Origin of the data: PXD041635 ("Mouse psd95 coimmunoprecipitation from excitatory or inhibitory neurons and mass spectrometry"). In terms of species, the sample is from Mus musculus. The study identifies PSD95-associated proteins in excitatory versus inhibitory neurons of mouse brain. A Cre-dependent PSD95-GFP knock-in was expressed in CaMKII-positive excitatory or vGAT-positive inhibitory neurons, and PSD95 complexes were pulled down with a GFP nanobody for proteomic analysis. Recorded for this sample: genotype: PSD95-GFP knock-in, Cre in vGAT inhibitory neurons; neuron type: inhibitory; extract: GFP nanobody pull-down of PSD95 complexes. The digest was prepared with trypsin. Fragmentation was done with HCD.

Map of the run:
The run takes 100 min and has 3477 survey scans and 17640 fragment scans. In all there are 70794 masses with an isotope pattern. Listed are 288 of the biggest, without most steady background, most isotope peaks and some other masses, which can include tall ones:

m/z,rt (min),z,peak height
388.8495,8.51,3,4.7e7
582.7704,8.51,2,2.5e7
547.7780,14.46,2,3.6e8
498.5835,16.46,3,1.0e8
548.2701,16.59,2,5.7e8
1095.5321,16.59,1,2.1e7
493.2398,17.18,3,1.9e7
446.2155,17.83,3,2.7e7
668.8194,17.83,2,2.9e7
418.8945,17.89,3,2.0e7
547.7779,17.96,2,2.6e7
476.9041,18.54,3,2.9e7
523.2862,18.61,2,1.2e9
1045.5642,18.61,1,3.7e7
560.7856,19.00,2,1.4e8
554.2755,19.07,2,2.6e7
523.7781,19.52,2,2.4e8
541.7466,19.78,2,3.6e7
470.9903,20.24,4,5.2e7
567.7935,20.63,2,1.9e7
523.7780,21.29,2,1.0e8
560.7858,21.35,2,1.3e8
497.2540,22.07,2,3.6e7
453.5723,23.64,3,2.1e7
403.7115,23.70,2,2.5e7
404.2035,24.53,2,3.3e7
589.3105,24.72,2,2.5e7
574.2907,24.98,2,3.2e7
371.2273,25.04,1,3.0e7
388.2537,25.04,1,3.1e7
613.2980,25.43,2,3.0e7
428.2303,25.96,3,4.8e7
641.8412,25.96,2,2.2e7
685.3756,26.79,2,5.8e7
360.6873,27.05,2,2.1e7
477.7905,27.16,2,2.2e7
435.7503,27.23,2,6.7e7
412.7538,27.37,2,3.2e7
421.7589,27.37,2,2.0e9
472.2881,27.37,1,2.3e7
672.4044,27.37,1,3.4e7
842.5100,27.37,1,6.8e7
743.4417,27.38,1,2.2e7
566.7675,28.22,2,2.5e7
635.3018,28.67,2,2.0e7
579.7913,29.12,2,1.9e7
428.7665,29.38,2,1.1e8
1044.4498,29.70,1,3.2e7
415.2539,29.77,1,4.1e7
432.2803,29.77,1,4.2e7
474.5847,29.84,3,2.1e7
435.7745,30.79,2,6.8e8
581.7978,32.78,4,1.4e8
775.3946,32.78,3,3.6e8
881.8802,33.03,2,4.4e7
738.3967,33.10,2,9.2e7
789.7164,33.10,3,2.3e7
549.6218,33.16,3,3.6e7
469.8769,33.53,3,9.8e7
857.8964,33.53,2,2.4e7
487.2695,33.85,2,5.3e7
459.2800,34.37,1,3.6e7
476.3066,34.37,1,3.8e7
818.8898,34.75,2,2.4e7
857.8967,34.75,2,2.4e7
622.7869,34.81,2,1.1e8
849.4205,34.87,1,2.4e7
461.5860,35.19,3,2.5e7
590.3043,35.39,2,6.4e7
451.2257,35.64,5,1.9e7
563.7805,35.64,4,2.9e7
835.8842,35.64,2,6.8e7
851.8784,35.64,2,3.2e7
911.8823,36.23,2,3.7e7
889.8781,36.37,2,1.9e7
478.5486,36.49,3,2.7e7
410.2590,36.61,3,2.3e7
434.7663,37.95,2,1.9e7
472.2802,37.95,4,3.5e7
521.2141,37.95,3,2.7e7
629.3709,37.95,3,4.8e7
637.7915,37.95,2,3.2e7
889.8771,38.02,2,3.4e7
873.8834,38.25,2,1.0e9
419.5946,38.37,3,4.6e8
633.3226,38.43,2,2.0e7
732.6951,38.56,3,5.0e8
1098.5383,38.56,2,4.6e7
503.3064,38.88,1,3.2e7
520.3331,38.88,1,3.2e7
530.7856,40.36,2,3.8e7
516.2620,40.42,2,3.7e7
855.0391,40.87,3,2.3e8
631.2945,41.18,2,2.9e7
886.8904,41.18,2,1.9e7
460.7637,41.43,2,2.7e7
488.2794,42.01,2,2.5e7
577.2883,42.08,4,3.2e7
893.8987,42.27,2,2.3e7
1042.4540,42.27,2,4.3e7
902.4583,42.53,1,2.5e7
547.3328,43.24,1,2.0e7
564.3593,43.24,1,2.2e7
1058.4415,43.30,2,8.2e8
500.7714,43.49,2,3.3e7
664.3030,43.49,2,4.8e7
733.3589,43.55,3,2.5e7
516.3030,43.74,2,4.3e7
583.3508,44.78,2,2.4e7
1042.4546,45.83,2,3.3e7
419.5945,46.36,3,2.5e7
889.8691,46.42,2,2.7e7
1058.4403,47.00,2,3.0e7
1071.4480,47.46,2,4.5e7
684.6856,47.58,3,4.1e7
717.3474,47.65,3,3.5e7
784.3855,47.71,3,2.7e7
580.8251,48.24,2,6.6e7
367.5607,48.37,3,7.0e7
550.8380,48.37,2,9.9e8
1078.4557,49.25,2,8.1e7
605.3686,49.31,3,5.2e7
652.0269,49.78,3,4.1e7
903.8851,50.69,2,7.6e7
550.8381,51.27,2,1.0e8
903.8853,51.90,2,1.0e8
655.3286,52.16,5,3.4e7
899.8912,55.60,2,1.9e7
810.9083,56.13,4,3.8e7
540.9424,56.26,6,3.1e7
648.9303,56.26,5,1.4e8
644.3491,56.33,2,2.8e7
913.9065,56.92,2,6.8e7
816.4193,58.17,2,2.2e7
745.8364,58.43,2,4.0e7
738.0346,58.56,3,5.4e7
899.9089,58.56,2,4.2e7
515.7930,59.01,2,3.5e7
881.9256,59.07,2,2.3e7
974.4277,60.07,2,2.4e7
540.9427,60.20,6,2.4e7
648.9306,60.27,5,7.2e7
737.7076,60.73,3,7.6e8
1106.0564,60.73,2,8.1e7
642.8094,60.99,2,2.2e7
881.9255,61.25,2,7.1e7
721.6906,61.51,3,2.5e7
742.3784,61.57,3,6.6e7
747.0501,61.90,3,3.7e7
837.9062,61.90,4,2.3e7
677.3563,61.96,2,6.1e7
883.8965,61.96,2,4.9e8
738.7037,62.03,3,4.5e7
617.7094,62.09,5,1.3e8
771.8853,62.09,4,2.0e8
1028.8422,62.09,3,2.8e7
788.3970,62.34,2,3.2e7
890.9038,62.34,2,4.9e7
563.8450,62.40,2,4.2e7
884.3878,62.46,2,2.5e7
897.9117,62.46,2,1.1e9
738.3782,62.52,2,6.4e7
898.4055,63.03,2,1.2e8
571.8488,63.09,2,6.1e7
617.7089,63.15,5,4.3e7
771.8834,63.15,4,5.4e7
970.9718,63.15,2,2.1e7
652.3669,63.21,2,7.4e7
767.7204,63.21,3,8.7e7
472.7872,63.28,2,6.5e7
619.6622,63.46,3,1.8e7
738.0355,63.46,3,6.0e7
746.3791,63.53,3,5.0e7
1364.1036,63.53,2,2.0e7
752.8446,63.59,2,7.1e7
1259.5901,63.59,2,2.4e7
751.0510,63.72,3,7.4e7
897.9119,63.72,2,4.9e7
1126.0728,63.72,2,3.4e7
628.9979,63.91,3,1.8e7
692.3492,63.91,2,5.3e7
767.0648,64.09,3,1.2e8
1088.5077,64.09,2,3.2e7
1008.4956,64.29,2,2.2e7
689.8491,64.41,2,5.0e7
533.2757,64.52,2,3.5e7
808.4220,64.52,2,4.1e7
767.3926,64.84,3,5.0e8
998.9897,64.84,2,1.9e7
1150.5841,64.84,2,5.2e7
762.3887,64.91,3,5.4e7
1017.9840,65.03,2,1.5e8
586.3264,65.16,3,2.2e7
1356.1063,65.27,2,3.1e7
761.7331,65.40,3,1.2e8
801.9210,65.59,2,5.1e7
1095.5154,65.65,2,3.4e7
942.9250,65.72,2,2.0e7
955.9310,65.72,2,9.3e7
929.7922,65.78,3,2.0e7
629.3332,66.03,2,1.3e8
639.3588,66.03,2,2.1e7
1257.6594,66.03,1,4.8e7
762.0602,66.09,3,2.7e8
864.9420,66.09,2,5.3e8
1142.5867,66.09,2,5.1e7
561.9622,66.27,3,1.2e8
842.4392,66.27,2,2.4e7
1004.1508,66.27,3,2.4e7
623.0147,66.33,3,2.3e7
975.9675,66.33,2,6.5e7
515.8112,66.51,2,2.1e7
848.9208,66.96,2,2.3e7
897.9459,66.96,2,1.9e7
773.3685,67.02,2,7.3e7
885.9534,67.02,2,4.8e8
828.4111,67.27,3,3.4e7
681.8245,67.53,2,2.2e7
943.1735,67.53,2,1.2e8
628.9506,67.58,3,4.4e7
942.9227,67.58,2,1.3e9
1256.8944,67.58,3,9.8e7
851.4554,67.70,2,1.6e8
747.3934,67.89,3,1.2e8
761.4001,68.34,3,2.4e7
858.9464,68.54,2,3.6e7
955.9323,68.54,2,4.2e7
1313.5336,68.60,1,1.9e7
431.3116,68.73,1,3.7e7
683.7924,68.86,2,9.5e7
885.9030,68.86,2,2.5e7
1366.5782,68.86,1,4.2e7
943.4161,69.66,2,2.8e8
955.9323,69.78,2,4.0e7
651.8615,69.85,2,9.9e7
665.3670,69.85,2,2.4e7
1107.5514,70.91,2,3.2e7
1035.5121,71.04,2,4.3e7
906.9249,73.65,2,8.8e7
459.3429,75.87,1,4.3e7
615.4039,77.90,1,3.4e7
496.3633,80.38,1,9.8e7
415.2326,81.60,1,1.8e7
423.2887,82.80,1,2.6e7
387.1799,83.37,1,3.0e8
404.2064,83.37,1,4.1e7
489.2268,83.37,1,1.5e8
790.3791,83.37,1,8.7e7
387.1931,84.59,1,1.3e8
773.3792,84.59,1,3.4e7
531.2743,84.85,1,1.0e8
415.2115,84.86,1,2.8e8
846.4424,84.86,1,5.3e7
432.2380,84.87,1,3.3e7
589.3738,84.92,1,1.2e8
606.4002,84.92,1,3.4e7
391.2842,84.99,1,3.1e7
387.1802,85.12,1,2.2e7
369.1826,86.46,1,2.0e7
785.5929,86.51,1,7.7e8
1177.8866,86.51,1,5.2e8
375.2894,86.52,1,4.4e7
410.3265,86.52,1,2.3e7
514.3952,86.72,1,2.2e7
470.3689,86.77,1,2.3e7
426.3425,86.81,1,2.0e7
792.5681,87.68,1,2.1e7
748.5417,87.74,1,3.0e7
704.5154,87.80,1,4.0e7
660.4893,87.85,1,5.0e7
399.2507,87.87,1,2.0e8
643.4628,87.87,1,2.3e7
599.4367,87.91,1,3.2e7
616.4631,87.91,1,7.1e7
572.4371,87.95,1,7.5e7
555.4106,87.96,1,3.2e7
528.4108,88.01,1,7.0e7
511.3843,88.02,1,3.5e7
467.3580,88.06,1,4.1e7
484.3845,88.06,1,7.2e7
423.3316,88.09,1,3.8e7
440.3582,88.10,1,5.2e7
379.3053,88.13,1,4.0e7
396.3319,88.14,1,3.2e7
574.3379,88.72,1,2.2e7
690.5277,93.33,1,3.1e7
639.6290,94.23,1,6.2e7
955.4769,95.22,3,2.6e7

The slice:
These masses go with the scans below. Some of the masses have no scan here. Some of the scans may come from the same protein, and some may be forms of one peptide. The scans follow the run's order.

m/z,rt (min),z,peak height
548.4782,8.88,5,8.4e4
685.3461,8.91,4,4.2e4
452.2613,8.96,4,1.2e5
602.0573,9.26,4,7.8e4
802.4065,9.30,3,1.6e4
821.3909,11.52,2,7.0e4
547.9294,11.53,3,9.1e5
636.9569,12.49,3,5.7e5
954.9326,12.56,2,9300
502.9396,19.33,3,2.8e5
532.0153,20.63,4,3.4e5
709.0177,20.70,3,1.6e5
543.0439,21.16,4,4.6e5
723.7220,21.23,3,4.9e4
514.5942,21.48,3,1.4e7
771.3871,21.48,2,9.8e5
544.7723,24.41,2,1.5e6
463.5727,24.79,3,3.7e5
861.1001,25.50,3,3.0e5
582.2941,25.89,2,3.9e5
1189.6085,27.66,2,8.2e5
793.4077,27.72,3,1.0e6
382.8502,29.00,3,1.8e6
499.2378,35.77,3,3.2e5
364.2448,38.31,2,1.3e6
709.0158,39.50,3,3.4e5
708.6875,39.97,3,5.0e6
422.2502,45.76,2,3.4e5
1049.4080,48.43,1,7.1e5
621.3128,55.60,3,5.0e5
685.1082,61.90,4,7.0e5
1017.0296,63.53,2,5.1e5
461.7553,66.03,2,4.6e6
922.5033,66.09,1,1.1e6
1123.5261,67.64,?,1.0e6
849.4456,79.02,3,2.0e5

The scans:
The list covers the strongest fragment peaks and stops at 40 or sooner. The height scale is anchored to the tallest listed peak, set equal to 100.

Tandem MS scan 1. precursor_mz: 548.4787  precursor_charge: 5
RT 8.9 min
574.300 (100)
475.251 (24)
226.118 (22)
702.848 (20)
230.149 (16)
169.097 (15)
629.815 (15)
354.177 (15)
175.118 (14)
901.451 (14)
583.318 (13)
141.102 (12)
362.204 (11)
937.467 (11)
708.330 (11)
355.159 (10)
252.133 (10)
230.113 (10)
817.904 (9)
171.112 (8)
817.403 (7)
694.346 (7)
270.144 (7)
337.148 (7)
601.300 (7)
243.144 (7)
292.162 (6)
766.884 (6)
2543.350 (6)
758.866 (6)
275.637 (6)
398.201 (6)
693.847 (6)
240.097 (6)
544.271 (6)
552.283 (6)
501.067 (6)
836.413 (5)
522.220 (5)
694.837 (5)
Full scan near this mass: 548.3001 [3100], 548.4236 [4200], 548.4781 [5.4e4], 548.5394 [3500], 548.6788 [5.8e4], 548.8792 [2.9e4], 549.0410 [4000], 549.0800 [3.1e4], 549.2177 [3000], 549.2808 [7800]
Ranking:
1. TKPQQPAGEPATQEQPTPESRHPAR - very likely
Protein: Rabphilin-3A (Rph3a, P47708)
Assignments: 175.118 is y1; 362.204 is y6++; 475.251 is y8++; 574.300 is y10++; 702.848 is y12++; 766.884 is y13++; 817.403 is y14++; 901.451 is y16++; 601.300 is y16+++; 230.149 is b2; 583.318 is b5; 292.162 is b5++; 937.467 is b9; 629.815 is y11-NH3++; 693.847 is y12-H2O++; 141.102 is PA-CO internal; 169.097 is PA internal; 226.118 is PQ internal; 230.113 is TQ internal; 252.133 is PAT-H2O internal; 270.144 is PAT internal; 337.148 is EQP-H2O internal; 354.177 is PQQ internal; 355.159 is EQP internal; 398.201 is PATQ internal; 694.346 is y12-H2O++ 13C; 817.904 is y14++ 13C

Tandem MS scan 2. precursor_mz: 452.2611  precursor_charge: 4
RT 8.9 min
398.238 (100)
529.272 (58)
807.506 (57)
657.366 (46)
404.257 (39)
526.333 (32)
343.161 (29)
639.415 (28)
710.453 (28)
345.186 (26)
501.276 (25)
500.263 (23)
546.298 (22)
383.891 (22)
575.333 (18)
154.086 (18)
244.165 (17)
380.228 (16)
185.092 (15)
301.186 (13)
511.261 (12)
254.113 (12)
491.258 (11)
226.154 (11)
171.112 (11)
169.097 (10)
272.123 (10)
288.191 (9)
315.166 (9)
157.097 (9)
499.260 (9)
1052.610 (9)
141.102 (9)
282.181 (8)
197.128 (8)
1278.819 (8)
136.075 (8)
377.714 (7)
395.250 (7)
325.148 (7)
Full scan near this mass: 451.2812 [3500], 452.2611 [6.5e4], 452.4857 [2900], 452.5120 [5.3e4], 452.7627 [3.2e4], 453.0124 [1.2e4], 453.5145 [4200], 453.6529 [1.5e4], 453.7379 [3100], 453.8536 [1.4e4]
Ranking:
1. RTSPSKPSSAPALKPGPK - near certain
Protein: Microtubule-associated protein 4 (Map4, P27546)
Assignments: 244.165 is y2; 301.186 is y3; 398.238 is y4; 526.333 is y5; 639.415 is y6; 710.453 is y7; 807.506 is y8; 404.257 is y8++; 1052.610 is y11; 575.333 is y12++; 383.891 is y12+++; 345.186 is b3; 529.272 is b5; 657.366 is b6; 377.714 is b7++; 500.263 is b10++; 226.154 is y2-H2O; 380.228 is y4-H2O; 511.261 is b5-H2O; 491.258 is b10-H2O++; 501.276 is a5; 141.102 is AP-CO internal; 157.097 is SP-CO internal; 169.097 is AP internal; 185.092 is SP internal; 254.113 is SPS-H2O internal; 272.123 is SPS internal; 282.181 is PAL internal; 343.161 is PSSA internal

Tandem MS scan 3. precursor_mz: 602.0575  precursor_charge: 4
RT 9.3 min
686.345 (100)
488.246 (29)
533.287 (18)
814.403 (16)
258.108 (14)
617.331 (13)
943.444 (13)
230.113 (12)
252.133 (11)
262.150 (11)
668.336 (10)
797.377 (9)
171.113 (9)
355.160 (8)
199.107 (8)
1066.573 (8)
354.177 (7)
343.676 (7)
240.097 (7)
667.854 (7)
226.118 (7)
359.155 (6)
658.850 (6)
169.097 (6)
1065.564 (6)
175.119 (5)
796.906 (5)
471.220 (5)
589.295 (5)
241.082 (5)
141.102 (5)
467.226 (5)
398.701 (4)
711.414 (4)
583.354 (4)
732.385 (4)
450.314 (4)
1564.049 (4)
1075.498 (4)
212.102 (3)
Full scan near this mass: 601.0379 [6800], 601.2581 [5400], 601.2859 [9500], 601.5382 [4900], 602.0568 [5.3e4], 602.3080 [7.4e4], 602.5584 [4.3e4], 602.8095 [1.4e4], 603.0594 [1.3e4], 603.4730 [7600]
Ranking:
1. KTKPQQPAGEPATQEQPTPESR - near certain
Protein: Rabphilin-3A (Rph3a, P47708)
Assignments: 175.119 is y1; 262.150 is y2; 488.246 is y4; 589.295 is y5; 686.345 is y6; 343.676 is y6++; 814.403 is y7; 943.444 is y8; 583.354 is b5; 711.414 is b6; 1065.564 is b10; 533.287 is b10++; 617.331 is b12++; 667.854 is b13++; 471.220 is y4-NH3; 668.336 is y6-H2O; 797.377 is y7-NH3; 398.701 is y7-H2O++; 171.113 is b3-NH3++; 658.850 is b13-H2O++; 141.102 is PA-CO internal; 169.097 is PA internal; 199.107 is PT internal; 212.102 is TQ-H2O internal; 226.118 is PQ internal; 230.113 is TQ internal; 240.097 is QE-H2O internal; 258.108 is QE internal; 354.177 is PQQ internal; 355.160 is EQP internal; 359.155 is TQE internal; 1066.573 is b10 13C

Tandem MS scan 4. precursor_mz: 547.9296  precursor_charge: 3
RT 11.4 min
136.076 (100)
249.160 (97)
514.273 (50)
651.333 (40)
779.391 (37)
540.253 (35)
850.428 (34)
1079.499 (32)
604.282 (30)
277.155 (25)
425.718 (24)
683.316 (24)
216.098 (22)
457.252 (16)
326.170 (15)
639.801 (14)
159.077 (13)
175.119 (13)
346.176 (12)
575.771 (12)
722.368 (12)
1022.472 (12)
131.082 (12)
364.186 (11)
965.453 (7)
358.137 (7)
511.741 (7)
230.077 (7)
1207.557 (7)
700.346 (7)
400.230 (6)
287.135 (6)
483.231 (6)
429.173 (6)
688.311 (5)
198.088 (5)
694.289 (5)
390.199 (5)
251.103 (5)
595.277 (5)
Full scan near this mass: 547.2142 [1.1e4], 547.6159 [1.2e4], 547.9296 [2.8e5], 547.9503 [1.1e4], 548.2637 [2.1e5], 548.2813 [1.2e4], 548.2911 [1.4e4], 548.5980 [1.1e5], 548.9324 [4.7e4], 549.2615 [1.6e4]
Ranking:
1. LYSAGAGGDAGAHGGPQR - near certain
Protein: Glutamate receptor ionotropic, kainate 5 (Grik5, Q61626)
Assignments: 175.119 is y1; 400.230 is y3; 457.252 is y4; 514.273 is y5; 651.333 is y6; 326.170 is y6++; 722.368 is y7; 779.391 is y8; 390.199 is y8++; 850.428 is y9; 425.718 is y9++; 965.453 is y10; 483.231 is y10++; 1022.472 is y11; 511.741 is y11++; 1079.499 is y12; 540.253 is y12++; 575.771 is y13++; 1207.557 is y14; 604.282 is y14++; 639.801 is y15++; 683.316 is y16++; 277.155 is b2; 364.186 is b3; 595.277 is y14-H2O++; 346.176 is b3-H2O; 249.160 is a2; 131.082 is SA-CO internal; 159.077 is SA internal; 198.088 is SAG-H2O internal; 216.098 is SAG internal; 230.077 is GGD internal; 251.103 is YS internal; 287.135 is SAGA internal; 136.076 is immonium Y

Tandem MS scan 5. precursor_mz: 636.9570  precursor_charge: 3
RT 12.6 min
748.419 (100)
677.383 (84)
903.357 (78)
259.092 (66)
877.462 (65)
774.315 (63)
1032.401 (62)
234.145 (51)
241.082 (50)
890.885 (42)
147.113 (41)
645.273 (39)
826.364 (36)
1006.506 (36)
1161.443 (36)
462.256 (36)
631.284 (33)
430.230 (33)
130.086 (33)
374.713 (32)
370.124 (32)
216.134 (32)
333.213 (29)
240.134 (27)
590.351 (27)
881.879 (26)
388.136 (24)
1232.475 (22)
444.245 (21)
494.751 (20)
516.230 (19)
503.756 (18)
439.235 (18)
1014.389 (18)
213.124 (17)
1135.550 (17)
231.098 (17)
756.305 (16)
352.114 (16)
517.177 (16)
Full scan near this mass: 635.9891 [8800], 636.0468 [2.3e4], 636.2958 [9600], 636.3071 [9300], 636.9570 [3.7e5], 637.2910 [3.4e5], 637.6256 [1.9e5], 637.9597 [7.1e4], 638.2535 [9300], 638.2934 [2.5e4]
Ranking:
1. KEEEEEEEEASKEVSK - near certain
Protein: Alpha-internexin (Ina, P46660)
Assignments: 147.113 is y1; 234.145 is y2; 333.213 is y3; 462.256 is y4; 590.351 is y5; 677.383 is y6; 748.419 is y7; 374.713 is y7++; 877.462 is y8; 439.235 is y8++; 1006.506 is y9; 503.756 is y9++; 1135.550 is y10; 826.364 is y14++; 890.885 is y15++; 516.230 is b4; 645.273 is b5; 774.315 is b6; 903.357 is b7; 1032.401 is b8; 1161.443 is b9; 1232.475 is b10; 881.879 is b15++; 130.086 is y1-NH3; 216.134 is y2-H2O; 444.245 is y4-H2O; 430.230 is y8-H2O++; 494.751 is y9-H2O++; 240.134 is b2-H2O; 756.305 is b6-H2O; 1014.389 is b8-H2O; 631.284 is parent-NH3+++; 231.098 is EE-CO internal; 241.082 is EE-H2O internal; 259.092 is EE internal; 370.124 is EEE-H2O internal; 388.136 is EEE internal; 517.177 is EEEE internal

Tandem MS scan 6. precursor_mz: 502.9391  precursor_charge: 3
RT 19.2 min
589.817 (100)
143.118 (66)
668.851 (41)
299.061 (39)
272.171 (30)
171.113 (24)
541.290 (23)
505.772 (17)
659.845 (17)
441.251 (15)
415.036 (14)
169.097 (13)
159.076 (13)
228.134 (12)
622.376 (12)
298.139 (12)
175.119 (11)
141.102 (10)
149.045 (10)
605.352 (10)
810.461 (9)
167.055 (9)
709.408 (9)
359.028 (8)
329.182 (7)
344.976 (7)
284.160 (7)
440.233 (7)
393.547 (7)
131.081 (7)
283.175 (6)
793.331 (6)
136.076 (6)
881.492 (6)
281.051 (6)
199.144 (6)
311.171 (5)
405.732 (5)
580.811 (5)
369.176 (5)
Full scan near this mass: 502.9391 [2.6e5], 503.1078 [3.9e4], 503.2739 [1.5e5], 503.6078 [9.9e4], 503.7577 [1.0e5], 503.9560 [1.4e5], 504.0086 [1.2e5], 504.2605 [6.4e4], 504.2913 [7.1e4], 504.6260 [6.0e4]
Ranking:
1. GLGTPAEATSPPRPR - near certain
Protein: Glutamate receptor ionotropic, kainate 5 (Grik5, Q61626)
Assignments: 175.119 is y1; 272.171 is y2; 622.376 is y5; 709.408 is y6; 810.461 is y7; 405.732 is y7++; 881.492 is y8; 441.251 is y8++; 505.772 is y9++; 541.290 is y10++; 589.817 is y11++; 668.851 is y13++; 171.113 is b2; 228.134 is b3; 329.182 is b4; 605.352 is y5-NH3; 580.811 is y11-H2O++; 659.845 is y13-H2O++; 311.171 is b4-H2O; 143.118 is a2; 131.081 is GT-CO internal; 141.102 is PA-CO internal; 159.076 is GT internal; 169.097 is PA internal; 298.139 is PAE internal; 369.176 is PAEA internal

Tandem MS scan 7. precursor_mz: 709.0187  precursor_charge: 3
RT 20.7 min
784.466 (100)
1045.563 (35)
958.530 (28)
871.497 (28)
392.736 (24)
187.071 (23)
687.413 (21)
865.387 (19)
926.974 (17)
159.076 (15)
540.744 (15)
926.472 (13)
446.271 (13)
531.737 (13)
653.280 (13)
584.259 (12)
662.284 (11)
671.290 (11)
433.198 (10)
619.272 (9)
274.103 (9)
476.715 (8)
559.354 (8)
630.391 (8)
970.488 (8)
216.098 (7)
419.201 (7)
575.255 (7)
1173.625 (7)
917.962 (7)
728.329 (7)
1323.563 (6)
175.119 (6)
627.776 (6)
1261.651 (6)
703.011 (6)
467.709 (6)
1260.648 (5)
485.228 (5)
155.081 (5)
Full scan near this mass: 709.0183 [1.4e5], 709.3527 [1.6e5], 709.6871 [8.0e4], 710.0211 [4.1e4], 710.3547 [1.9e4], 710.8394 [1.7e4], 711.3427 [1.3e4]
Ranking:
1. DASPGRGSHSQSSSPGALTLGR - near certain
Protein: Synapsin-1 (Syn1, O88935)
Assignments: 175.119 is y1; 446.271 is y4; 559.354 is y5; 630.391 is y6; 687.413 is y7; 784.466 is y8; 392.736 is y8++; 871.497 is y9; 958.530 is y10; 1045.563 is y11; 1173.625 is y12; 1260.648 is y13; 926.472 is y19++; 187.071 is b2; 274.103 is b3; 728.329 is b8; 865.387 is b9; 433.198 is b9++; 476.715 is b10++; 540.744 is b11++; 584.259 is b12++; 627.776 is b13++; 671.290 is b14++; 917.962 is y19-NH3++; 467.709 is b10-H2O++; 531.737 is b11-H2O++; 575.255 is b12-H2O++; 1323.563 is b14-H2O; 662.284 is b14-H2O++; 159.076 is a2; 703.011 is parent-H2O+++; 155.081 is PG internal; 216.098 is SQ internal; 926.974 is y19++ 13C; 1261.651 is y13 13C

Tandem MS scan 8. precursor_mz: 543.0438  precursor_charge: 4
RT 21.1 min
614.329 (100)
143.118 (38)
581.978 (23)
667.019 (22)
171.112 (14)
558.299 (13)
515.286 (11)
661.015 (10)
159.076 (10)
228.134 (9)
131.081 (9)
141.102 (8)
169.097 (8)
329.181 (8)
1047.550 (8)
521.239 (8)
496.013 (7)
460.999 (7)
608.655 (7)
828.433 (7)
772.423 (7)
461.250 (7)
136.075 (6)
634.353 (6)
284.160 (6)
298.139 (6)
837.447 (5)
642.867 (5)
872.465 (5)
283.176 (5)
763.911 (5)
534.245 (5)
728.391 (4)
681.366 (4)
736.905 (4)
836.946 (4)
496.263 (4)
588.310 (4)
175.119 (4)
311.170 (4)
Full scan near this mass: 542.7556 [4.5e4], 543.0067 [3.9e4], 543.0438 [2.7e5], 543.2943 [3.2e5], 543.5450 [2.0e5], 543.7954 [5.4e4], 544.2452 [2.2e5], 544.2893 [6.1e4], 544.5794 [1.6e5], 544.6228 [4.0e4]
Against scan 6, the neutral mass is about 662.35 Da heavier. Shared peaks include that scan's b2, b3, b4 and y1. Shifted by that mass, divided by the ion's charge: scan 6's y7++ to 736.905 (y14++ here), y8++ to 772.423 (y15++ here), y9++ to 836.946 (y16++ here), y10++ to 872.465 (y17++ here).
Ranking:
1. GLGTPAEATSPPRPRPGPTGPR - near certain
Protein: Glutamate receptor ionotropic, kainate 5 (Grik5, Q61626)
Assignments: 175.119 is y1; 681.366 is y7; 642.867 is y12++; 736.905 is y14++; 772.423 is y15++; 515.286 is y15+++; 836.946 is y16++; 558.299 is y16+++; 872.465 is y17++; 581.978 is y17+++; 667.019 is y20+++; 171.112 is b2; 228.134 is b3; 329.181 is b4; 614.329 is b19+++; 634.353 is y12-NH3++; 728.391 is y14-NH3++; 763.911 is y15-NH3++; 828.433 is y16-NH3++; 311.170 is b4-H2O; 143.118 is a2; 131.081 is GT-CO internal; 141.102 is PA-CO internal; 159.076 is GT internal; 169.097 is PA internal; 298.139 is PAE internal; 837.447 is y16++ 13C

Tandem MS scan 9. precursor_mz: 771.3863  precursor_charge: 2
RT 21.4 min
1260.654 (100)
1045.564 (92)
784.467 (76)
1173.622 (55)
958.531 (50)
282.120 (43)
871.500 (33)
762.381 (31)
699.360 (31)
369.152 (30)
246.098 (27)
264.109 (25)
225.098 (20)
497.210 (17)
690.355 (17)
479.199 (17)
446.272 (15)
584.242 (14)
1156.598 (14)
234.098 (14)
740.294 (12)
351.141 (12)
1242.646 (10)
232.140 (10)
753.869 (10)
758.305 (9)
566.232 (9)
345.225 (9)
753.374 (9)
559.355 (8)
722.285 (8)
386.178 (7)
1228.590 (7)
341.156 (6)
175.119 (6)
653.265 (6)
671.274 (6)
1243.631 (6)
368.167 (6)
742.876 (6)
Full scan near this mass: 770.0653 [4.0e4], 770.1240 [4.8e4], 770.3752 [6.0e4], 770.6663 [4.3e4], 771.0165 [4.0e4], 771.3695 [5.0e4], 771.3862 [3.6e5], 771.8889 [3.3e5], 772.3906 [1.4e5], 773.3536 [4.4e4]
Against scan 7, the neutral mass is about 583.28 Da lighter. Recurring here: that scan's y4, y5, y8, y9, y10, y11, y12 and y13.
Ranking:
1. GSHSQSSSPGALTLGR - near certain
Protein: Synapsin-1 (Syn1, O88935)
Assignments: 175.119 is y1; 232.140 is y2; 345.225 is y3; 446.272 is y4; 559.355 is y5; 784.467 is y8; 871.500 is y9; 958.531 is y10; 1045.564 is y11; 1173.622 is y12; 1260.654 is y13; 699.360 is y14++; 742.876 is y15++; 282.120 is b3; 369.152 is b4; 497.210 is b5; 584.242 is b6; 671.274 is b7; 758.305 is b8; 1156.598 is y12-NH3; 1242.646 is y13-H2O; 1243.631 is y13-NH3; 690.355 is y14-H2O++; 264.109 is b3-H2O; 351.141 is b4-H2O; 479.199 is b5-H2O; 566.232 is b6-H2O; 653.265 is b7-H2O; 740.294 is b8-H2O; 341.156 is a4; 762.381 is parent-H2O++; 225.098 is SH internal

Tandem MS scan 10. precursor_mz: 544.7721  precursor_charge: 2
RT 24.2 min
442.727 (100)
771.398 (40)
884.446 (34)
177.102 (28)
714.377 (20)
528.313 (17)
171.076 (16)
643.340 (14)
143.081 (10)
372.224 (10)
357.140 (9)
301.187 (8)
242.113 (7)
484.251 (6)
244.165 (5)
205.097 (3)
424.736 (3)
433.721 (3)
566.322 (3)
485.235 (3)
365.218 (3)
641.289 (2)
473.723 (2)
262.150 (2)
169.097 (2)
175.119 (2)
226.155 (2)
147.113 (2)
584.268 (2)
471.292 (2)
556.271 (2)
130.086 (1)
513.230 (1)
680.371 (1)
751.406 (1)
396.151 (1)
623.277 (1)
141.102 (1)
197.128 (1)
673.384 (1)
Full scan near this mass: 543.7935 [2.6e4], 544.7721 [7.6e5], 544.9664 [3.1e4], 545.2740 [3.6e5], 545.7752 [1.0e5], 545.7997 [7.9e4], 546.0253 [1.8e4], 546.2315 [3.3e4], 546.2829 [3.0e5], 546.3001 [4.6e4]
Ranking: no reliable match

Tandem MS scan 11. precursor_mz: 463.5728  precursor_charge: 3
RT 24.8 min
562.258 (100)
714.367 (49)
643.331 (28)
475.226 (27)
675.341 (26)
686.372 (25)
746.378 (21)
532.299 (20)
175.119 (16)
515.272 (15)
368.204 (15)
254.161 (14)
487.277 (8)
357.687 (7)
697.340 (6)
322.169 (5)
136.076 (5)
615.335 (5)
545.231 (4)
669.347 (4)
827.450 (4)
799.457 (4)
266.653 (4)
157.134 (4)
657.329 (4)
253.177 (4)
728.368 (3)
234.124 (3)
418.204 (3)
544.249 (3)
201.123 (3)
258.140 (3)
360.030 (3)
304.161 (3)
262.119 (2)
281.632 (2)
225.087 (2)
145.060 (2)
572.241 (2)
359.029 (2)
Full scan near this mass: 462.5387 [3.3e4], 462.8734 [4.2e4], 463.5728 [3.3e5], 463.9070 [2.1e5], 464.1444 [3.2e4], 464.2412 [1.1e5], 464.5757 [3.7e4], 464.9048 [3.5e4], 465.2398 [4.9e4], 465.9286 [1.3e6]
Ranking:
1. RPNFQALSGNER - near certain
Protein: Glutamate receptor ionotropic, kainate 5 (Grik5, Q61626)
Assignments: 175.119 is y1; 304.161 is y2; 418.204 is y3; 475.226 is y4; 562.258 is y5; 281.632 is y5++; 675.341 is y6; 746.378 is y7; 254.161 is b2; 368.204 is b3; 515.272 is b4; 258.140 is b4++; 643.331 is b5; 322.169 is b5++; 714.367 is b6; 357.687 is b6++; 827.450 is b7; 544.249 is y5-H2O; 545.231 is y5-NH3; 657.329 is y6-H2O; 728.368 is y7-H2O; 697.340 is b6-NH3; 487.277 is a4; 615.335 is a5; 686.372 is a6; 799.457 is a7; 145.060 is SG internal; 201.123 is LS internal; 234.124 is NF-CO internal; 262.119 is NF internal

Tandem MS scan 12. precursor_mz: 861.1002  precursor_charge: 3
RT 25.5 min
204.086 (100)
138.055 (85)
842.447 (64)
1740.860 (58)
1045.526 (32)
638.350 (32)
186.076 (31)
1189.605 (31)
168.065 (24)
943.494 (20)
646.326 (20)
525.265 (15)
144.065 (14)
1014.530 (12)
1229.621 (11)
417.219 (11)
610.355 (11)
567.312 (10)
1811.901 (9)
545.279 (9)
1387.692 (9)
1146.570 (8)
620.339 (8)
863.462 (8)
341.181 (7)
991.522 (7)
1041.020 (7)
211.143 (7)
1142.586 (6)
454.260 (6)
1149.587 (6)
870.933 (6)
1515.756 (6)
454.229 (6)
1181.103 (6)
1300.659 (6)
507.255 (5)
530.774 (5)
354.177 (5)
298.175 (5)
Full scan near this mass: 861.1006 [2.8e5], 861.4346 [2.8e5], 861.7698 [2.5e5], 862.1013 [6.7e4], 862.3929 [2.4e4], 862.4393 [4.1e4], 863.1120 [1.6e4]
Ranking:
1. LPSPTAAPQQSASQATPVTQGQGR with O-linked sugar of composition HexNAc1 (+203.079 Da); the site is not settled - very likely
Protein: Synapsin-1 (Syn1, O88935)
Assignments: 417.219 is y4; 545.279 is y5; 646.326 is y6; 842.447 is y8; 943.494 is y9; 1014.530 is y10; 1142.586 is y11; 1229.621 is y12; 1300.659 is y13; 1387.692 is y14; 1515.756 is y15; 1740.860 is y17; 870.933 is y17++; 1811.901 is y18; 1041.020 is y21++; 211.143 is b2; 298.175 is b3; 567.312 is b6; 638.350 is b7; 863.462 is b9; 991.522 is b10; 1149.587 is b12; 620.339 is b7-H2O; 610.355 is a7; 138.055 is HexNAc fragment; 144.065 is HexNAc fragment; 168.065 is HexNAc-2H2O; 186.076 is HexNAc-H2O; 204.086 is HexNAc; 1189.605 is Y0++; 341.181 is PTAA internal; 354.177 is PQQ internal; 454.229 is PSPTA internal; 525.265 is PSPTAA internal

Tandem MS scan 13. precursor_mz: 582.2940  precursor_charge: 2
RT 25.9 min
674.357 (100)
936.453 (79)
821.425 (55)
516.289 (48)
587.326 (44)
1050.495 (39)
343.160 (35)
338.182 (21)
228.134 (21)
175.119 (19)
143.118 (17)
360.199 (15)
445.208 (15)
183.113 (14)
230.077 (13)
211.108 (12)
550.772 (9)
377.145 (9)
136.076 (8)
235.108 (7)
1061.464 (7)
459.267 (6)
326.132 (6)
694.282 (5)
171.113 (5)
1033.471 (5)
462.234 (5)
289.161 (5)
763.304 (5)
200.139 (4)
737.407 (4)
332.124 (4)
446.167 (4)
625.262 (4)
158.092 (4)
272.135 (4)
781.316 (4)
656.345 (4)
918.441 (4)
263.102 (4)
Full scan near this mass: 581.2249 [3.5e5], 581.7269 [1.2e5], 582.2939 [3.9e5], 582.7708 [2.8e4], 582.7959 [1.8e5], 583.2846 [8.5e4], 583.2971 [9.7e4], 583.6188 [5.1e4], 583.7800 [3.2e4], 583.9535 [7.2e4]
Ranking:
1. INDFSAGVANR - near certain
Protein: Glutamine synthetase (Glul, P15105)
Assignments: 175.119 is y1; 289.161 is y2; 360.199 is y3; 459.267 is y4; 516.289 is y5; 587.326 is y6; 674.357 is y7; 821.425 is y8; 936.453 is y9; 1050.495 is y10; 228.134 is b2; 343.160 is b3; 158.092 is y1-NH3; 272.135 is y2-NH3; 656.345 is y7-H2O; 918.441 is y9-H2O; 1033.471 is y10-NH3; 211.108 is b2-NH3; 326.132 is b3-NH3; 200.139 is a2; 143.118 is VA-CO internal; 171.113 is VA internal; 230.077 is ND internal; 235.108 is FS internal; 263.102 is DF internal; 377.145 is NDF internal

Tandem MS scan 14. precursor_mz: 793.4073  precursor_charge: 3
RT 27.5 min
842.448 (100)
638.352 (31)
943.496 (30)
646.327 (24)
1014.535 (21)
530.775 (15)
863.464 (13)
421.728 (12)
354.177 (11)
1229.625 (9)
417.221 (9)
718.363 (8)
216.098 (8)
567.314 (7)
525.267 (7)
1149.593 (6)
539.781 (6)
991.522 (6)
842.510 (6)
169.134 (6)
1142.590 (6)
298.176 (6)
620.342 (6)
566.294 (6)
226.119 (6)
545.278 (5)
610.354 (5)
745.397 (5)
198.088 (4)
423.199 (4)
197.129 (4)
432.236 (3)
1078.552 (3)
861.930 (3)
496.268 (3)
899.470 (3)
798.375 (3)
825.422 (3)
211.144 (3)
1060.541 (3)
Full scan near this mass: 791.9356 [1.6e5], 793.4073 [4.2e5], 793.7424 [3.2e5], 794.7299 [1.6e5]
Ranking:
1. LPSPTAAPQQSASQATPVTQGQGR - near certain
Protein: Synapsin-1 (Syn1, O88935)
Assignments: 417.221 is y4; 545.278 is y5; 646.327 is y6; 745.397 is y7; 842.448 is y8; 421.728 is y8++; 943.496 is y9; 1014.535 is y10; 1142.590 is y11; 1229.625 is y12; 211.144 is b2; 298.176 is b3; 567.314 is b6; 638.352 is b7; 863.464 is b9; 991.522 is b10; 1078.552 is b11; 1149.593 is b12; 825.422 is y8-NH3; 861.930 is y17-H2O++; 620.342 is b7-H2O; 1060.541 is b11-H2O; 610.354 is a7; 169.134 is PV-CO internal; 197.129 is PV internal; 198.088 is QS-H2O internal; 216.098 is QS internal; 226.119 is PQ internal; 354.177 is PQQ internal; 525.267 is PSPTAA internal; 566.294 is PTAAPQ internal

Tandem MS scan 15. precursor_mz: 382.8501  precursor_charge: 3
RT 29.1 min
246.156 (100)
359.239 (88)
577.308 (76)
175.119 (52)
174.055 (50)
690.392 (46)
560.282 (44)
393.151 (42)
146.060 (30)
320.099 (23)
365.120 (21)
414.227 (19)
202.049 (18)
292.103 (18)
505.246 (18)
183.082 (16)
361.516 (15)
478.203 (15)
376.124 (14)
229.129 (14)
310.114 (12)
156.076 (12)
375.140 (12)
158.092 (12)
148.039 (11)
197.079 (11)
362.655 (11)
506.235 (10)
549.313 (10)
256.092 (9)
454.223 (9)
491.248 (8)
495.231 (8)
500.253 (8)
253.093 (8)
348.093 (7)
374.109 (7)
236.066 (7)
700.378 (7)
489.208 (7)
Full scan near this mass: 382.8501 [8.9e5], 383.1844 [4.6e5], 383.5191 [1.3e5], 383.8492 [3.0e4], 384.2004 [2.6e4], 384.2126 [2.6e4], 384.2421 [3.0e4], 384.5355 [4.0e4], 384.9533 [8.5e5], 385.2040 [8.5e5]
Ranking:
1. M(ox)GDHLW(diox)IAR - very likely
Protein: Glutamine synthetase (Glul, P15105)
Assignments: 175.119 is y1; 246.156 is y2; 359.239 is y3; 577.308 is y4; 690.392 is y5; 414.227 is y6++; 500.253 is y8++; 158.092 is y1-NH3; 229.129 is y2-NH3; 560.282 is y4-NH3; 491.248 is y8-H2O++; 256.092 is b3-CH4SO; 393.151 is b4-CH4SO; 506.235 is b5-CH4SO; 361.516 is parent-CH4SO+++; 253.093 is DH internal; 310.114 is GDH internal

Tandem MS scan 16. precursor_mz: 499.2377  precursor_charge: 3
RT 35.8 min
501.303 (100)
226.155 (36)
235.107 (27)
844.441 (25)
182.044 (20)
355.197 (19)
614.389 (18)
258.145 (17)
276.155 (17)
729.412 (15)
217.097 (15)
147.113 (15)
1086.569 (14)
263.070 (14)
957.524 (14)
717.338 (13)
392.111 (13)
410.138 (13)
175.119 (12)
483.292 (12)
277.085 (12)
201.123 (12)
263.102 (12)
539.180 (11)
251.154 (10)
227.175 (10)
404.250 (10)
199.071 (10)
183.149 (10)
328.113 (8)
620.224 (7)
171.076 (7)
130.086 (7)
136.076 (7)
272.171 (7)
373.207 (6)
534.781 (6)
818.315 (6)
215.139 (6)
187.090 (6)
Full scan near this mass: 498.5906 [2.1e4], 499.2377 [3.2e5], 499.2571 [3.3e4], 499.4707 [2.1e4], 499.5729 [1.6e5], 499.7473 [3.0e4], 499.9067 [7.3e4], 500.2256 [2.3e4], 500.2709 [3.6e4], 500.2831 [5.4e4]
Ranking:
1. FDM(ox)ELDDLPKEK - near certain
Protein: Mitogen-activated protein kinase 1 (Mapk1, P63085)
Assignments: 147.113 is y1; 276.155 is y2; 404.250 is y3; 501.303 is y4; 251.154 is y4++; 614.389 is y5; 729.412 is y6; 844.441 is y7; 957.524 is y8; 1086.569 is y9; 263.102 is b2; 410.138 is b3; 539.180 is b4; 130.086 is y1-NH3; 258.145 is y2-H2O; 483.292 is y4-H2O; 534.781 is y9-H2O++; 818.315 is b7-CH4SO; 235.107 is a2; 226.155 is PK internal; 263.070 is DM(ox) internal; 277.085 is M(ox)E internal; 355.197 is PKE internal; 392.111 is DM(ox)E internal

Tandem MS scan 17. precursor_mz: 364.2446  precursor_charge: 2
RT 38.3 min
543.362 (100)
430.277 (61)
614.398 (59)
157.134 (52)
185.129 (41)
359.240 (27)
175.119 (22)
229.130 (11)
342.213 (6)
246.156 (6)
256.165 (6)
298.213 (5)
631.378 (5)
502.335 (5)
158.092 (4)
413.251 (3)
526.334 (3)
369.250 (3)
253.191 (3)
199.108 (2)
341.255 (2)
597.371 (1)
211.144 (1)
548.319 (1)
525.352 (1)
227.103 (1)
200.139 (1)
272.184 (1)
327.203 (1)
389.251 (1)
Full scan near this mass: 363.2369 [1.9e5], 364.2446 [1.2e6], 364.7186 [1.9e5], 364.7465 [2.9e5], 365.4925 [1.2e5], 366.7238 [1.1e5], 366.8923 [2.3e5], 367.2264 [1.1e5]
Ranking:
1. LALALAR - near certain
Protein: Glutamate receptor ionotropic, kainate 5 (Grik5, Q61626) (or a close relative)
Assignments: 175.119 is y1; 246.156 is y2; 359.240 is y3; 430.277 is y4; 543.362 is y5; 272.184 is y5++; 614.398 is y6; 185.129 is b2; 298.213 is b3; 369.250 is b4; 158.092 is y1-NH3; 229.130 is y2-NH3; 342.213 is y3-NH3; 413.251 is y4-NH3; 526.334 is y5-NH3; 597.371 is y6-NH3; 157.134 is a2; 341.255 is a4; 256.165 is ALA internal

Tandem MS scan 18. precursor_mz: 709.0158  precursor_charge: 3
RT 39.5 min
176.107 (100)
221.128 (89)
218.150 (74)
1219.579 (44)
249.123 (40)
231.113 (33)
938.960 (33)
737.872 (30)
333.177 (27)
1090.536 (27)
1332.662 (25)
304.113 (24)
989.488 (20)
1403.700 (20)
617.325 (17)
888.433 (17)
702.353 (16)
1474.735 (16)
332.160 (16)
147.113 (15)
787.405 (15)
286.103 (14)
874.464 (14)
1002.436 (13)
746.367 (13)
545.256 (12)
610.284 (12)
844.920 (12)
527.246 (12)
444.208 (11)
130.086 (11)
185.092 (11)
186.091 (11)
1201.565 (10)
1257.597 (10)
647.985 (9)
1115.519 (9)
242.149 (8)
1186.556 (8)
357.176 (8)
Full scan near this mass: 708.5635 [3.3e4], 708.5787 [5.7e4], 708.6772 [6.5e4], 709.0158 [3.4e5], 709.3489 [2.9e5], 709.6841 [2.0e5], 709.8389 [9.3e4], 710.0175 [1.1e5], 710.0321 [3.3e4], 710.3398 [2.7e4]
Ranking:
1. FTTSDVAAIETDKEGVQN(deam)AK - near certain
Protein: Hexokinase-1 (Hk1, P17710)
Assignments: 147.113 is y1; 218.150 is y2; 333.177 is y3; 617.325 is y6; 746.367 is y7; 874.464 is y8; 989.488 is y9; 1090.536 is y10; 1219.579 is y11; 1332.662 is y12; 1403.700 is y13; 702.353 is y13++; 1474.735 is y14; 737.872 is y14++; 787.405 is y15++; 844.920 is y16++; 888.433 is y17++; 938.960 is y18++; 249.123 is b2; 130.086 is y1-NH3; 444.208 is y4-NH3; 1201.565 is y11-H2O; 231.113 is b2-H2O; 332.160 is b3-H2O; 221.128 is a2; 242.149 is VAA internal; 286.103 is TSD-H2O internal; 304.113 is TSD internal; 357.176 is DVAA internal

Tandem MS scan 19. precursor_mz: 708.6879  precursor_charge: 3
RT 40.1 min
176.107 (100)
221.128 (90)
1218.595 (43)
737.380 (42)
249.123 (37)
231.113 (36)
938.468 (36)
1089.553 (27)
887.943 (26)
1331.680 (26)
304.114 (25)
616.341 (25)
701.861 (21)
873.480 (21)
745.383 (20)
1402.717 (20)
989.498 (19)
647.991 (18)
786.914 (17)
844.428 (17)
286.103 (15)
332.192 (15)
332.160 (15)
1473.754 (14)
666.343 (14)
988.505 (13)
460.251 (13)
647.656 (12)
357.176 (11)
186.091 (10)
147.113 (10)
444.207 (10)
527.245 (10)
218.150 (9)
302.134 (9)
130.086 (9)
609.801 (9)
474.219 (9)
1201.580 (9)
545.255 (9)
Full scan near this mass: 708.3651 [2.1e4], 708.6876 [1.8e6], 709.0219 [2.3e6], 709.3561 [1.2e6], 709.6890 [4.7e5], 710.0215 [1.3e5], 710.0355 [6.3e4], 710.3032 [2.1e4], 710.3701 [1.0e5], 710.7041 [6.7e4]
Relative to scan 18, this peptide measures about 0.98 Da lighter. Shared peaks include scan 18's b2, y1 and y2. Shifted by that mass: scan 18's y3 to 332.192, y6 to 616.341, y7 to 745.383, y8 to 873.480, y9 to 988.505.
Ranking:
1. FTTSDVAAIETDKEGVQNAK - near certain
Protein: Hexokinase-1 (Hk1, P17710)
Assignments: 147.113 is y1; 218.150 is y2; 332.192 is y3; 460.251 is y4; 616.341 is y6; 745.383 is y7; 873.480 is y8; 988.505 is y9; 1089.553 is y10; 1218.595 is y11; 609.801 is y11++; 1331.680 is y12; 666.343 is y12++; 1402.717 is y13; 701.861 is y13++; 1473.754 is y14; 737.380 is y14++; 786.914 is y15++; 844.428 is y16++; 887.943 is y17++; 938.468 is y18++; 249.123 is b2; 130.086 is y1-NH3; 231.113 is b2-H2O; 332.160 is b3-H2O; 221.128 is a2; 286.103 is TSD-H2O internal; 302.134 is SDV internal; 304.114 is TSD internal; 357.176 is DVAA internal; 474.219 is ETDK internal

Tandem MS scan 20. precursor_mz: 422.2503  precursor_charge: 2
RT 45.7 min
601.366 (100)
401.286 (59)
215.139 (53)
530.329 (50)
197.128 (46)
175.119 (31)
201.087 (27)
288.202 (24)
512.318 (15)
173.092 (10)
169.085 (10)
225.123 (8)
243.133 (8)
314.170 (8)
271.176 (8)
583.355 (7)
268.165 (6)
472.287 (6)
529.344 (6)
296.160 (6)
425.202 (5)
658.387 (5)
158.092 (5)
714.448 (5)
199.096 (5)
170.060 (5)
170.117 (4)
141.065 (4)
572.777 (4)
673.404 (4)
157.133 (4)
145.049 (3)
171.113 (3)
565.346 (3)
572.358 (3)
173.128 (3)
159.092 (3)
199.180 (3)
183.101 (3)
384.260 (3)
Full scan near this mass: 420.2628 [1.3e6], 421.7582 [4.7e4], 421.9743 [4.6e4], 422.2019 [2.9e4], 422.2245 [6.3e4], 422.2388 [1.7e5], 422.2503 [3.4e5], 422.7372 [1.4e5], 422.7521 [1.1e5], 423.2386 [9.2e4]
Ranking:
1. ELAELLR - near certain
Protein: Glutamate receptor ionotropic, kainate 5 (Grik5, Q61626) (or a close relative)
Assignments: 175.119 is y1; 288.202 is y2; 401.286 is y3; 530.329 is y4; 601.366 is y5; 714.448 is y6; 243.133 is b2; 314.170 is b3; 158.092 is y1-NH3; 271.176 is y2-NH3; 384.260 is y3-NH3; 512.318 is y4-H2O; 583.355 is y5-H2O; 225.123 is b2-H2O; 296.160 is b3-H2O; 425.202 is b4-H2O; 215.139 is a2; 173.092 is AE-CO internal; 201.087 is AE internal

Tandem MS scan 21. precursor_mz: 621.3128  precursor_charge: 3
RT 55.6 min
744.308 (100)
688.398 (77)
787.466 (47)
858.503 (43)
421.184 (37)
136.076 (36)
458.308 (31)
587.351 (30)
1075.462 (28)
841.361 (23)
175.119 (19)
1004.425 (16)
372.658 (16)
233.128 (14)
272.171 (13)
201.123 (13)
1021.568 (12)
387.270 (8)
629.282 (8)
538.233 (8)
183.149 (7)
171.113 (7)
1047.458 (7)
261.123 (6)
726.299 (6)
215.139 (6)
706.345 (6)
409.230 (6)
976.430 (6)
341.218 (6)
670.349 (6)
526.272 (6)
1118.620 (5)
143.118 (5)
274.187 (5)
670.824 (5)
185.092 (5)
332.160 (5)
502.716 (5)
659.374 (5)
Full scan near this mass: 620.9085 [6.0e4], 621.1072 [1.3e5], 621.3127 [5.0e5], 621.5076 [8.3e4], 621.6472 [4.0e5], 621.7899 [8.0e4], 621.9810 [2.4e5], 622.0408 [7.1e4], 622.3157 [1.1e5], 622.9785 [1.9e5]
Ranking:
1. RPSANCDPYAVTEAIVR - near certain
Protein: Glutamine synthetase (Glul, P15105)
Assignments: 175.119 is y1; 274.187 is y2; 387.270 is y3; 458.308 is y4; 587.351 is y5; 688.398 is y6; 787.466 is y7; 858.503 is y8; 1021.568 is y9; 1118.620 is y10; 526.272 is b5; 629.282 is b6; 744.308 is b7; 372.658 is b7++; 841.361 is b8; 421.184 is b8++; 1004.425 is b9; 502.716 is b9++; 1075.462 is b10; 538.233 is b10++; 726.299 is b7-H2O; 976.430 is a9; 143.118 is AV-CO internal; 171.113 is AV internal; 185.092 is PS internal; 201.123 is VT internal; 233.128 is PY-CO internal; 261.123 is PY internal; 332.160 is PYA internal; 136.076 is immonium Y

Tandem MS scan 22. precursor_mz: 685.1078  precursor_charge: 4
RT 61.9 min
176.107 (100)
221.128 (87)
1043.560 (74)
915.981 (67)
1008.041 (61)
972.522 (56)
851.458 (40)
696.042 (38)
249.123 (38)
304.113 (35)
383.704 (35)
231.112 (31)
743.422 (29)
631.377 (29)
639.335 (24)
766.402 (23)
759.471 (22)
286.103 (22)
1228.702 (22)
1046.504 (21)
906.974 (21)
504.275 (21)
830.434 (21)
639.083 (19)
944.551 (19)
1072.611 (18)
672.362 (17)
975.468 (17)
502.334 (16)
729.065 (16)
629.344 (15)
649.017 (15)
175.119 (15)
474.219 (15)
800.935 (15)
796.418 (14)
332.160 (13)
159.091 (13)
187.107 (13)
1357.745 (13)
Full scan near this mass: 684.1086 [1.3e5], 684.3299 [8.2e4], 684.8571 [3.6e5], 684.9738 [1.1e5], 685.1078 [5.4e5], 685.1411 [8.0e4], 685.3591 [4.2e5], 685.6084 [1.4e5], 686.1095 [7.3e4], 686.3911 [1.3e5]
Ranking:
1. FTTSDVAAIETDKEGVQNAKEILTR as its M+1 isotope - near certain
Protein: Hexokinase-1 (Hk1, P17710)
Assignments: 175.119 is y1; 502.334 is y4; 631.377 is y5; 759.471 is y6; 944.551 is y8; 1072.611 is y9; 1228.702 is y11; 1357.745 is y12; 743.422 is y13++; 800.935 is y14++; 851.458 is y15++; 915.981 is y16++; 972.522 is y17++; 1008.041 is y18++; 672.362 is y18+++; 1043.560 is y19++; 696.042 is y19+++; 729.065 is y20+++; 796.418 is y22+++; 249.123 is b2; 906.974 is y16-H2O++; 231.112 is b2-H2O; 332.160 is b3-H2O; 221.128 is a2; 286.103 is TSD-H2O internal; 304.113 is TSD internal; 474.219 is ETDK internal

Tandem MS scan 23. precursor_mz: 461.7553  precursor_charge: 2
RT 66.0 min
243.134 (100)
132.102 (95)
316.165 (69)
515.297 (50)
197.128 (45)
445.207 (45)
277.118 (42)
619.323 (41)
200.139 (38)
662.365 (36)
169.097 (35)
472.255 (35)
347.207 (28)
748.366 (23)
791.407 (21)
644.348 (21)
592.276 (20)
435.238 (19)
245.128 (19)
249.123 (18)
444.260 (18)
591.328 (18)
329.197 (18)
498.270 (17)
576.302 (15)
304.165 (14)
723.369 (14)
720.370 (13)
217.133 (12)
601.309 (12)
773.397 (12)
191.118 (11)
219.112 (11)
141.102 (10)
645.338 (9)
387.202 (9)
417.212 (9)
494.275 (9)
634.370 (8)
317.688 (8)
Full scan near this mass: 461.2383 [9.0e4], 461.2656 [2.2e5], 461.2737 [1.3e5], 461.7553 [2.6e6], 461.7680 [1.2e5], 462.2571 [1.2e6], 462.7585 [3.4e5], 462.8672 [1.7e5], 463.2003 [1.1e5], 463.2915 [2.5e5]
Ranking:
1. AKFPAFEL - near certain
Protein: Glutathione S-transferase LANCL1 (Lancl1, O89112)
Assignments: 132.102 is y1; 576.302 is y5; 723.369 is y6; 200.139 is b2; 347.207 is b3; 444.260 is b4; 515.297 is b5; 662.365 is b6; 791.407 is b7; 243.134 is y2-H2O; 329.197 is b3-H2O; 498.270 is b5-NH3; 645.338 is b6-NH3; 773.397 is b7-H2O; 387.202 is b7-H2O++; 634.370 is a6; 141.102 is PA-CO internal; 169.097 is PA internal; 191.118 is AF-CO internal; 217.133 is FP-CO internal; 219.112 is AF internal; 245.128 is FP internal; 249.123 is FE-CO internal; 277.118 is FE internal; 316.165 is FPA internal; 445.207 is PAFE internal

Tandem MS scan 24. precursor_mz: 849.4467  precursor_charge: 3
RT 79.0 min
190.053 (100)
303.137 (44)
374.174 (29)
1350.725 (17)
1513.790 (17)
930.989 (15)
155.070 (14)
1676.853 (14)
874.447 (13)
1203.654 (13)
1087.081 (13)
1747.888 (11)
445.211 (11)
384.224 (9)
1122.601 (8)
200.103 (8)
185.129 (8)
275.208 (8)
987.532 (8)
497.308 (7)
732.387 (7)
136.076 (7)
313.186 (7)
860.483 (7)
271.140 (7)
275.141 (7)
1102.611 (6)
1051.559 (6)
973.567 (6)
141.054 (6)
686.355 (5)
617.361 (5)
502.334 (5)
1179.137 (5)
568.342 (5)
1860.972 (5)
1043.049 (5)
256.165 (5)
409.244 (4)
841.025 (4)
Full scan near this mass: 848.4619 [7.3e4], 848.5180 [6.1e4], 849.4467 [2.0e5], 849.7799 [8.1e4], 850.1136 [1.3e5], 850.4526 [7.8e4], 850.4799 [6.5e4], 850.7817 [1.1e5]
Ranking:
1. (ac)-M(ox)IAAQLLAYYFTELKDDQVKK - near certain
Protein: Isoform HK1 of Hexokinase-1 (Hk1, P17710-3) (or a close relative)
Assignments: 275.208 is y2; 502.334 is y4; 617.361 is y5; 732.387 is y6; 860.483 is y7; 973.567 is y8; 1102.611 is y9; 1203.654 is y10; 1350.725 is y11; 1513.790 is y12; 1676.853 is y13; 1747.888 is y14; 874.447 is y14++; 1860.972 is y15; 930.989 is y15++; 987.532 is y16++; 1051.559 is y17++; 1087.081 is y18++; 1122.601 is y19++; 1179.137 is y20++; 190.053 is b1; 303.137 is b2; 374.174 is b3; 445.211 is b4; 686.355 is b6; 1043.049 is y17-NH3++; 275.141 is a2; 185.129 is IA internal; 200.103 is AQ internal; 256.165 is IAA internal; 271.140 is AAQ internal; 313.186 is AQL internal; 384.224 is IAAQ internal; 136.076 is immonium Y

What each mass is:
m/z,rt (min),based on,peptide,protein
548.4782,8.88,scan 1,TKPQQPAGEPATQEQPTPESRHPAR,Rph3a
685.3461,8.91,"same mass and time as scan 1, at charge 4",TKPQQPAGEPATQEQPTPESRHPAR,Rph3a
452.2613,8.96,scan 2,RTSPSKPSSAPALKPGPK,Map4
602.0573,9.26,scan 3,KTKPQQPAGEPATQEQPTPESR,Rph3a
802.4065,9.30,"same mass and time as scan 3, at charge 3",KTKPQQPAGEPATQEQPTPESR,Rph3a
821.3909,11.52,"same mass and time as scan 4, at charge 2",LYSAGAGGDAGAHGGPQR,Grik5
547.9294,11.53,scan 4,LYSAGAGGDAGAHGGPQR,Grik5
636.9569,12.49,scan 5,KEEEEEEEEASKEVSK,Ina
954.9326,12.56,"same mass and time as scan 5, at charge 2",KEEEEEEEEASKEVSK,Ina
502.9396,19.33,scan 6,GLGTPAEATSPPRPR,Grik5
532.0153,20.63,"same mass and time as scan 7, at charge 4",DASPGRGSHSQSSSPGALTLGR,Syn1
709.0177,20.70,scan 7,DASPGRGSHSQSSSPGALTLGR,Syn1
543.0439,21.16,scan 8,GLGTPAEATSPPRPRPGPTGPR,Grik5
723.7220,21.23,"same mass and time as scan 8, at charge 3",GLGTPAEATSPPRPRPGPTGPR,Grik5
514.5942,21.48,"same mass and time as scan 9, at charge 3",GSHSQSSSPGALTLGR,Syn1
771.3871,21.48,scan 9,GSHSQSSSPGALTLGR,Syn1
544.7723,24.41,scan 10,not assigned,-
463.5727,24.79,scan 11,RPNFQALSGNER,Grik5
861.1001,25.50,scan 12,LPSPTAAPQQSASQATPVTQGQGR with O-linked sugar of composition HexNAc1 (+203.079 Da) (unlocalised),Syn1
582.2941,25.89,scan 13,INDFSAGVANR,Glul
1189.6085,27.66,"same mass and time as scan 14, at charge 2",LPSPTAAPQQSASQATPVTQGQGR,Syn1
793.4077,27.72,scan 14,LPSPTAAPQQSASQATPVTQGQGR,Syn1
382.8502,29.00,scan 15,M(ox)GDHLW(diox)IAR,Glul
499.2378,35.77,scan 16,FDM(ox)ELDDLPKEK,Mapk1
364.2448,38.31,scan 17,LALALAR,Grik5 (or a close relative)
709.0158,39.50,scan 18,FTTSDVAAIETDKEGVQN(deam)AK,Hk1
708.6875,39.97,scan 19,FTTSDVAAIETDKEGVQNAK,Hk1
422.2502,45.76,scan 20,ELAELLR,Grik5 (or a close relative)
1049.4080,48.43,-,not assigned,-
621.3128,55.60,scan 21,RPSANCDPYAVTEAIVR,Glul
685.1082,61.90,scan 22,FTTSDVAAIETDKEGVQNAKEILTR as its M+1 isotope,Hk1
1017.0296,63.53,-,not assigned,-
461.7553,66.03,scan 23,AKFPAFEL,Lancl1
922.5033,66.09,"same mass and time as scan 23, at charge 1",AKFPAFEL,Lancl1
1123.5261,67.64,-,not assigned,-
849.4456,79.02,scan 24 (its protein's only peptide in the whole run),(ac)-M(ox)IAAQLLAYYFTELKDDQVKK,Hk1 (or a close relative) (rests on one peptide)

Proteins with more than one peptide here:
- Scans 1 and 3: 2 peptides of Rabphilin-3A (Rph3a, P47708). These scans cover residues 171-196 of its 681 residues.
- Scans 4, 6, 8, 11, 17 and 20: 6 peptides of Glutamate receptor ionotropic, kainate 5 (Grik5, Q61626). These scans cover residues 42-48, 431-442, 453-459, 890-907 and 952-973 of its 979 residues. 2 of the peptides could also come from a close relative.
- Scans 7, 9, 12 and 14: 3 peptides of Synapsin-1 (Syn1, O88935). These scans cover residues 425-446 and 508-531 of its 706 residues.
- Scans 13, 15 and 21: 3 peptides of Glutamine synthetase (Glul, P15105). These scans cover residues 214-222, 309-319 and 341-357 of its 373 residues.
- Scans 18, 19 and 22: 2 peptides of Hexokinase-1 (Hk1, P17710). These scans cover residues 390-414 of its 974 residues.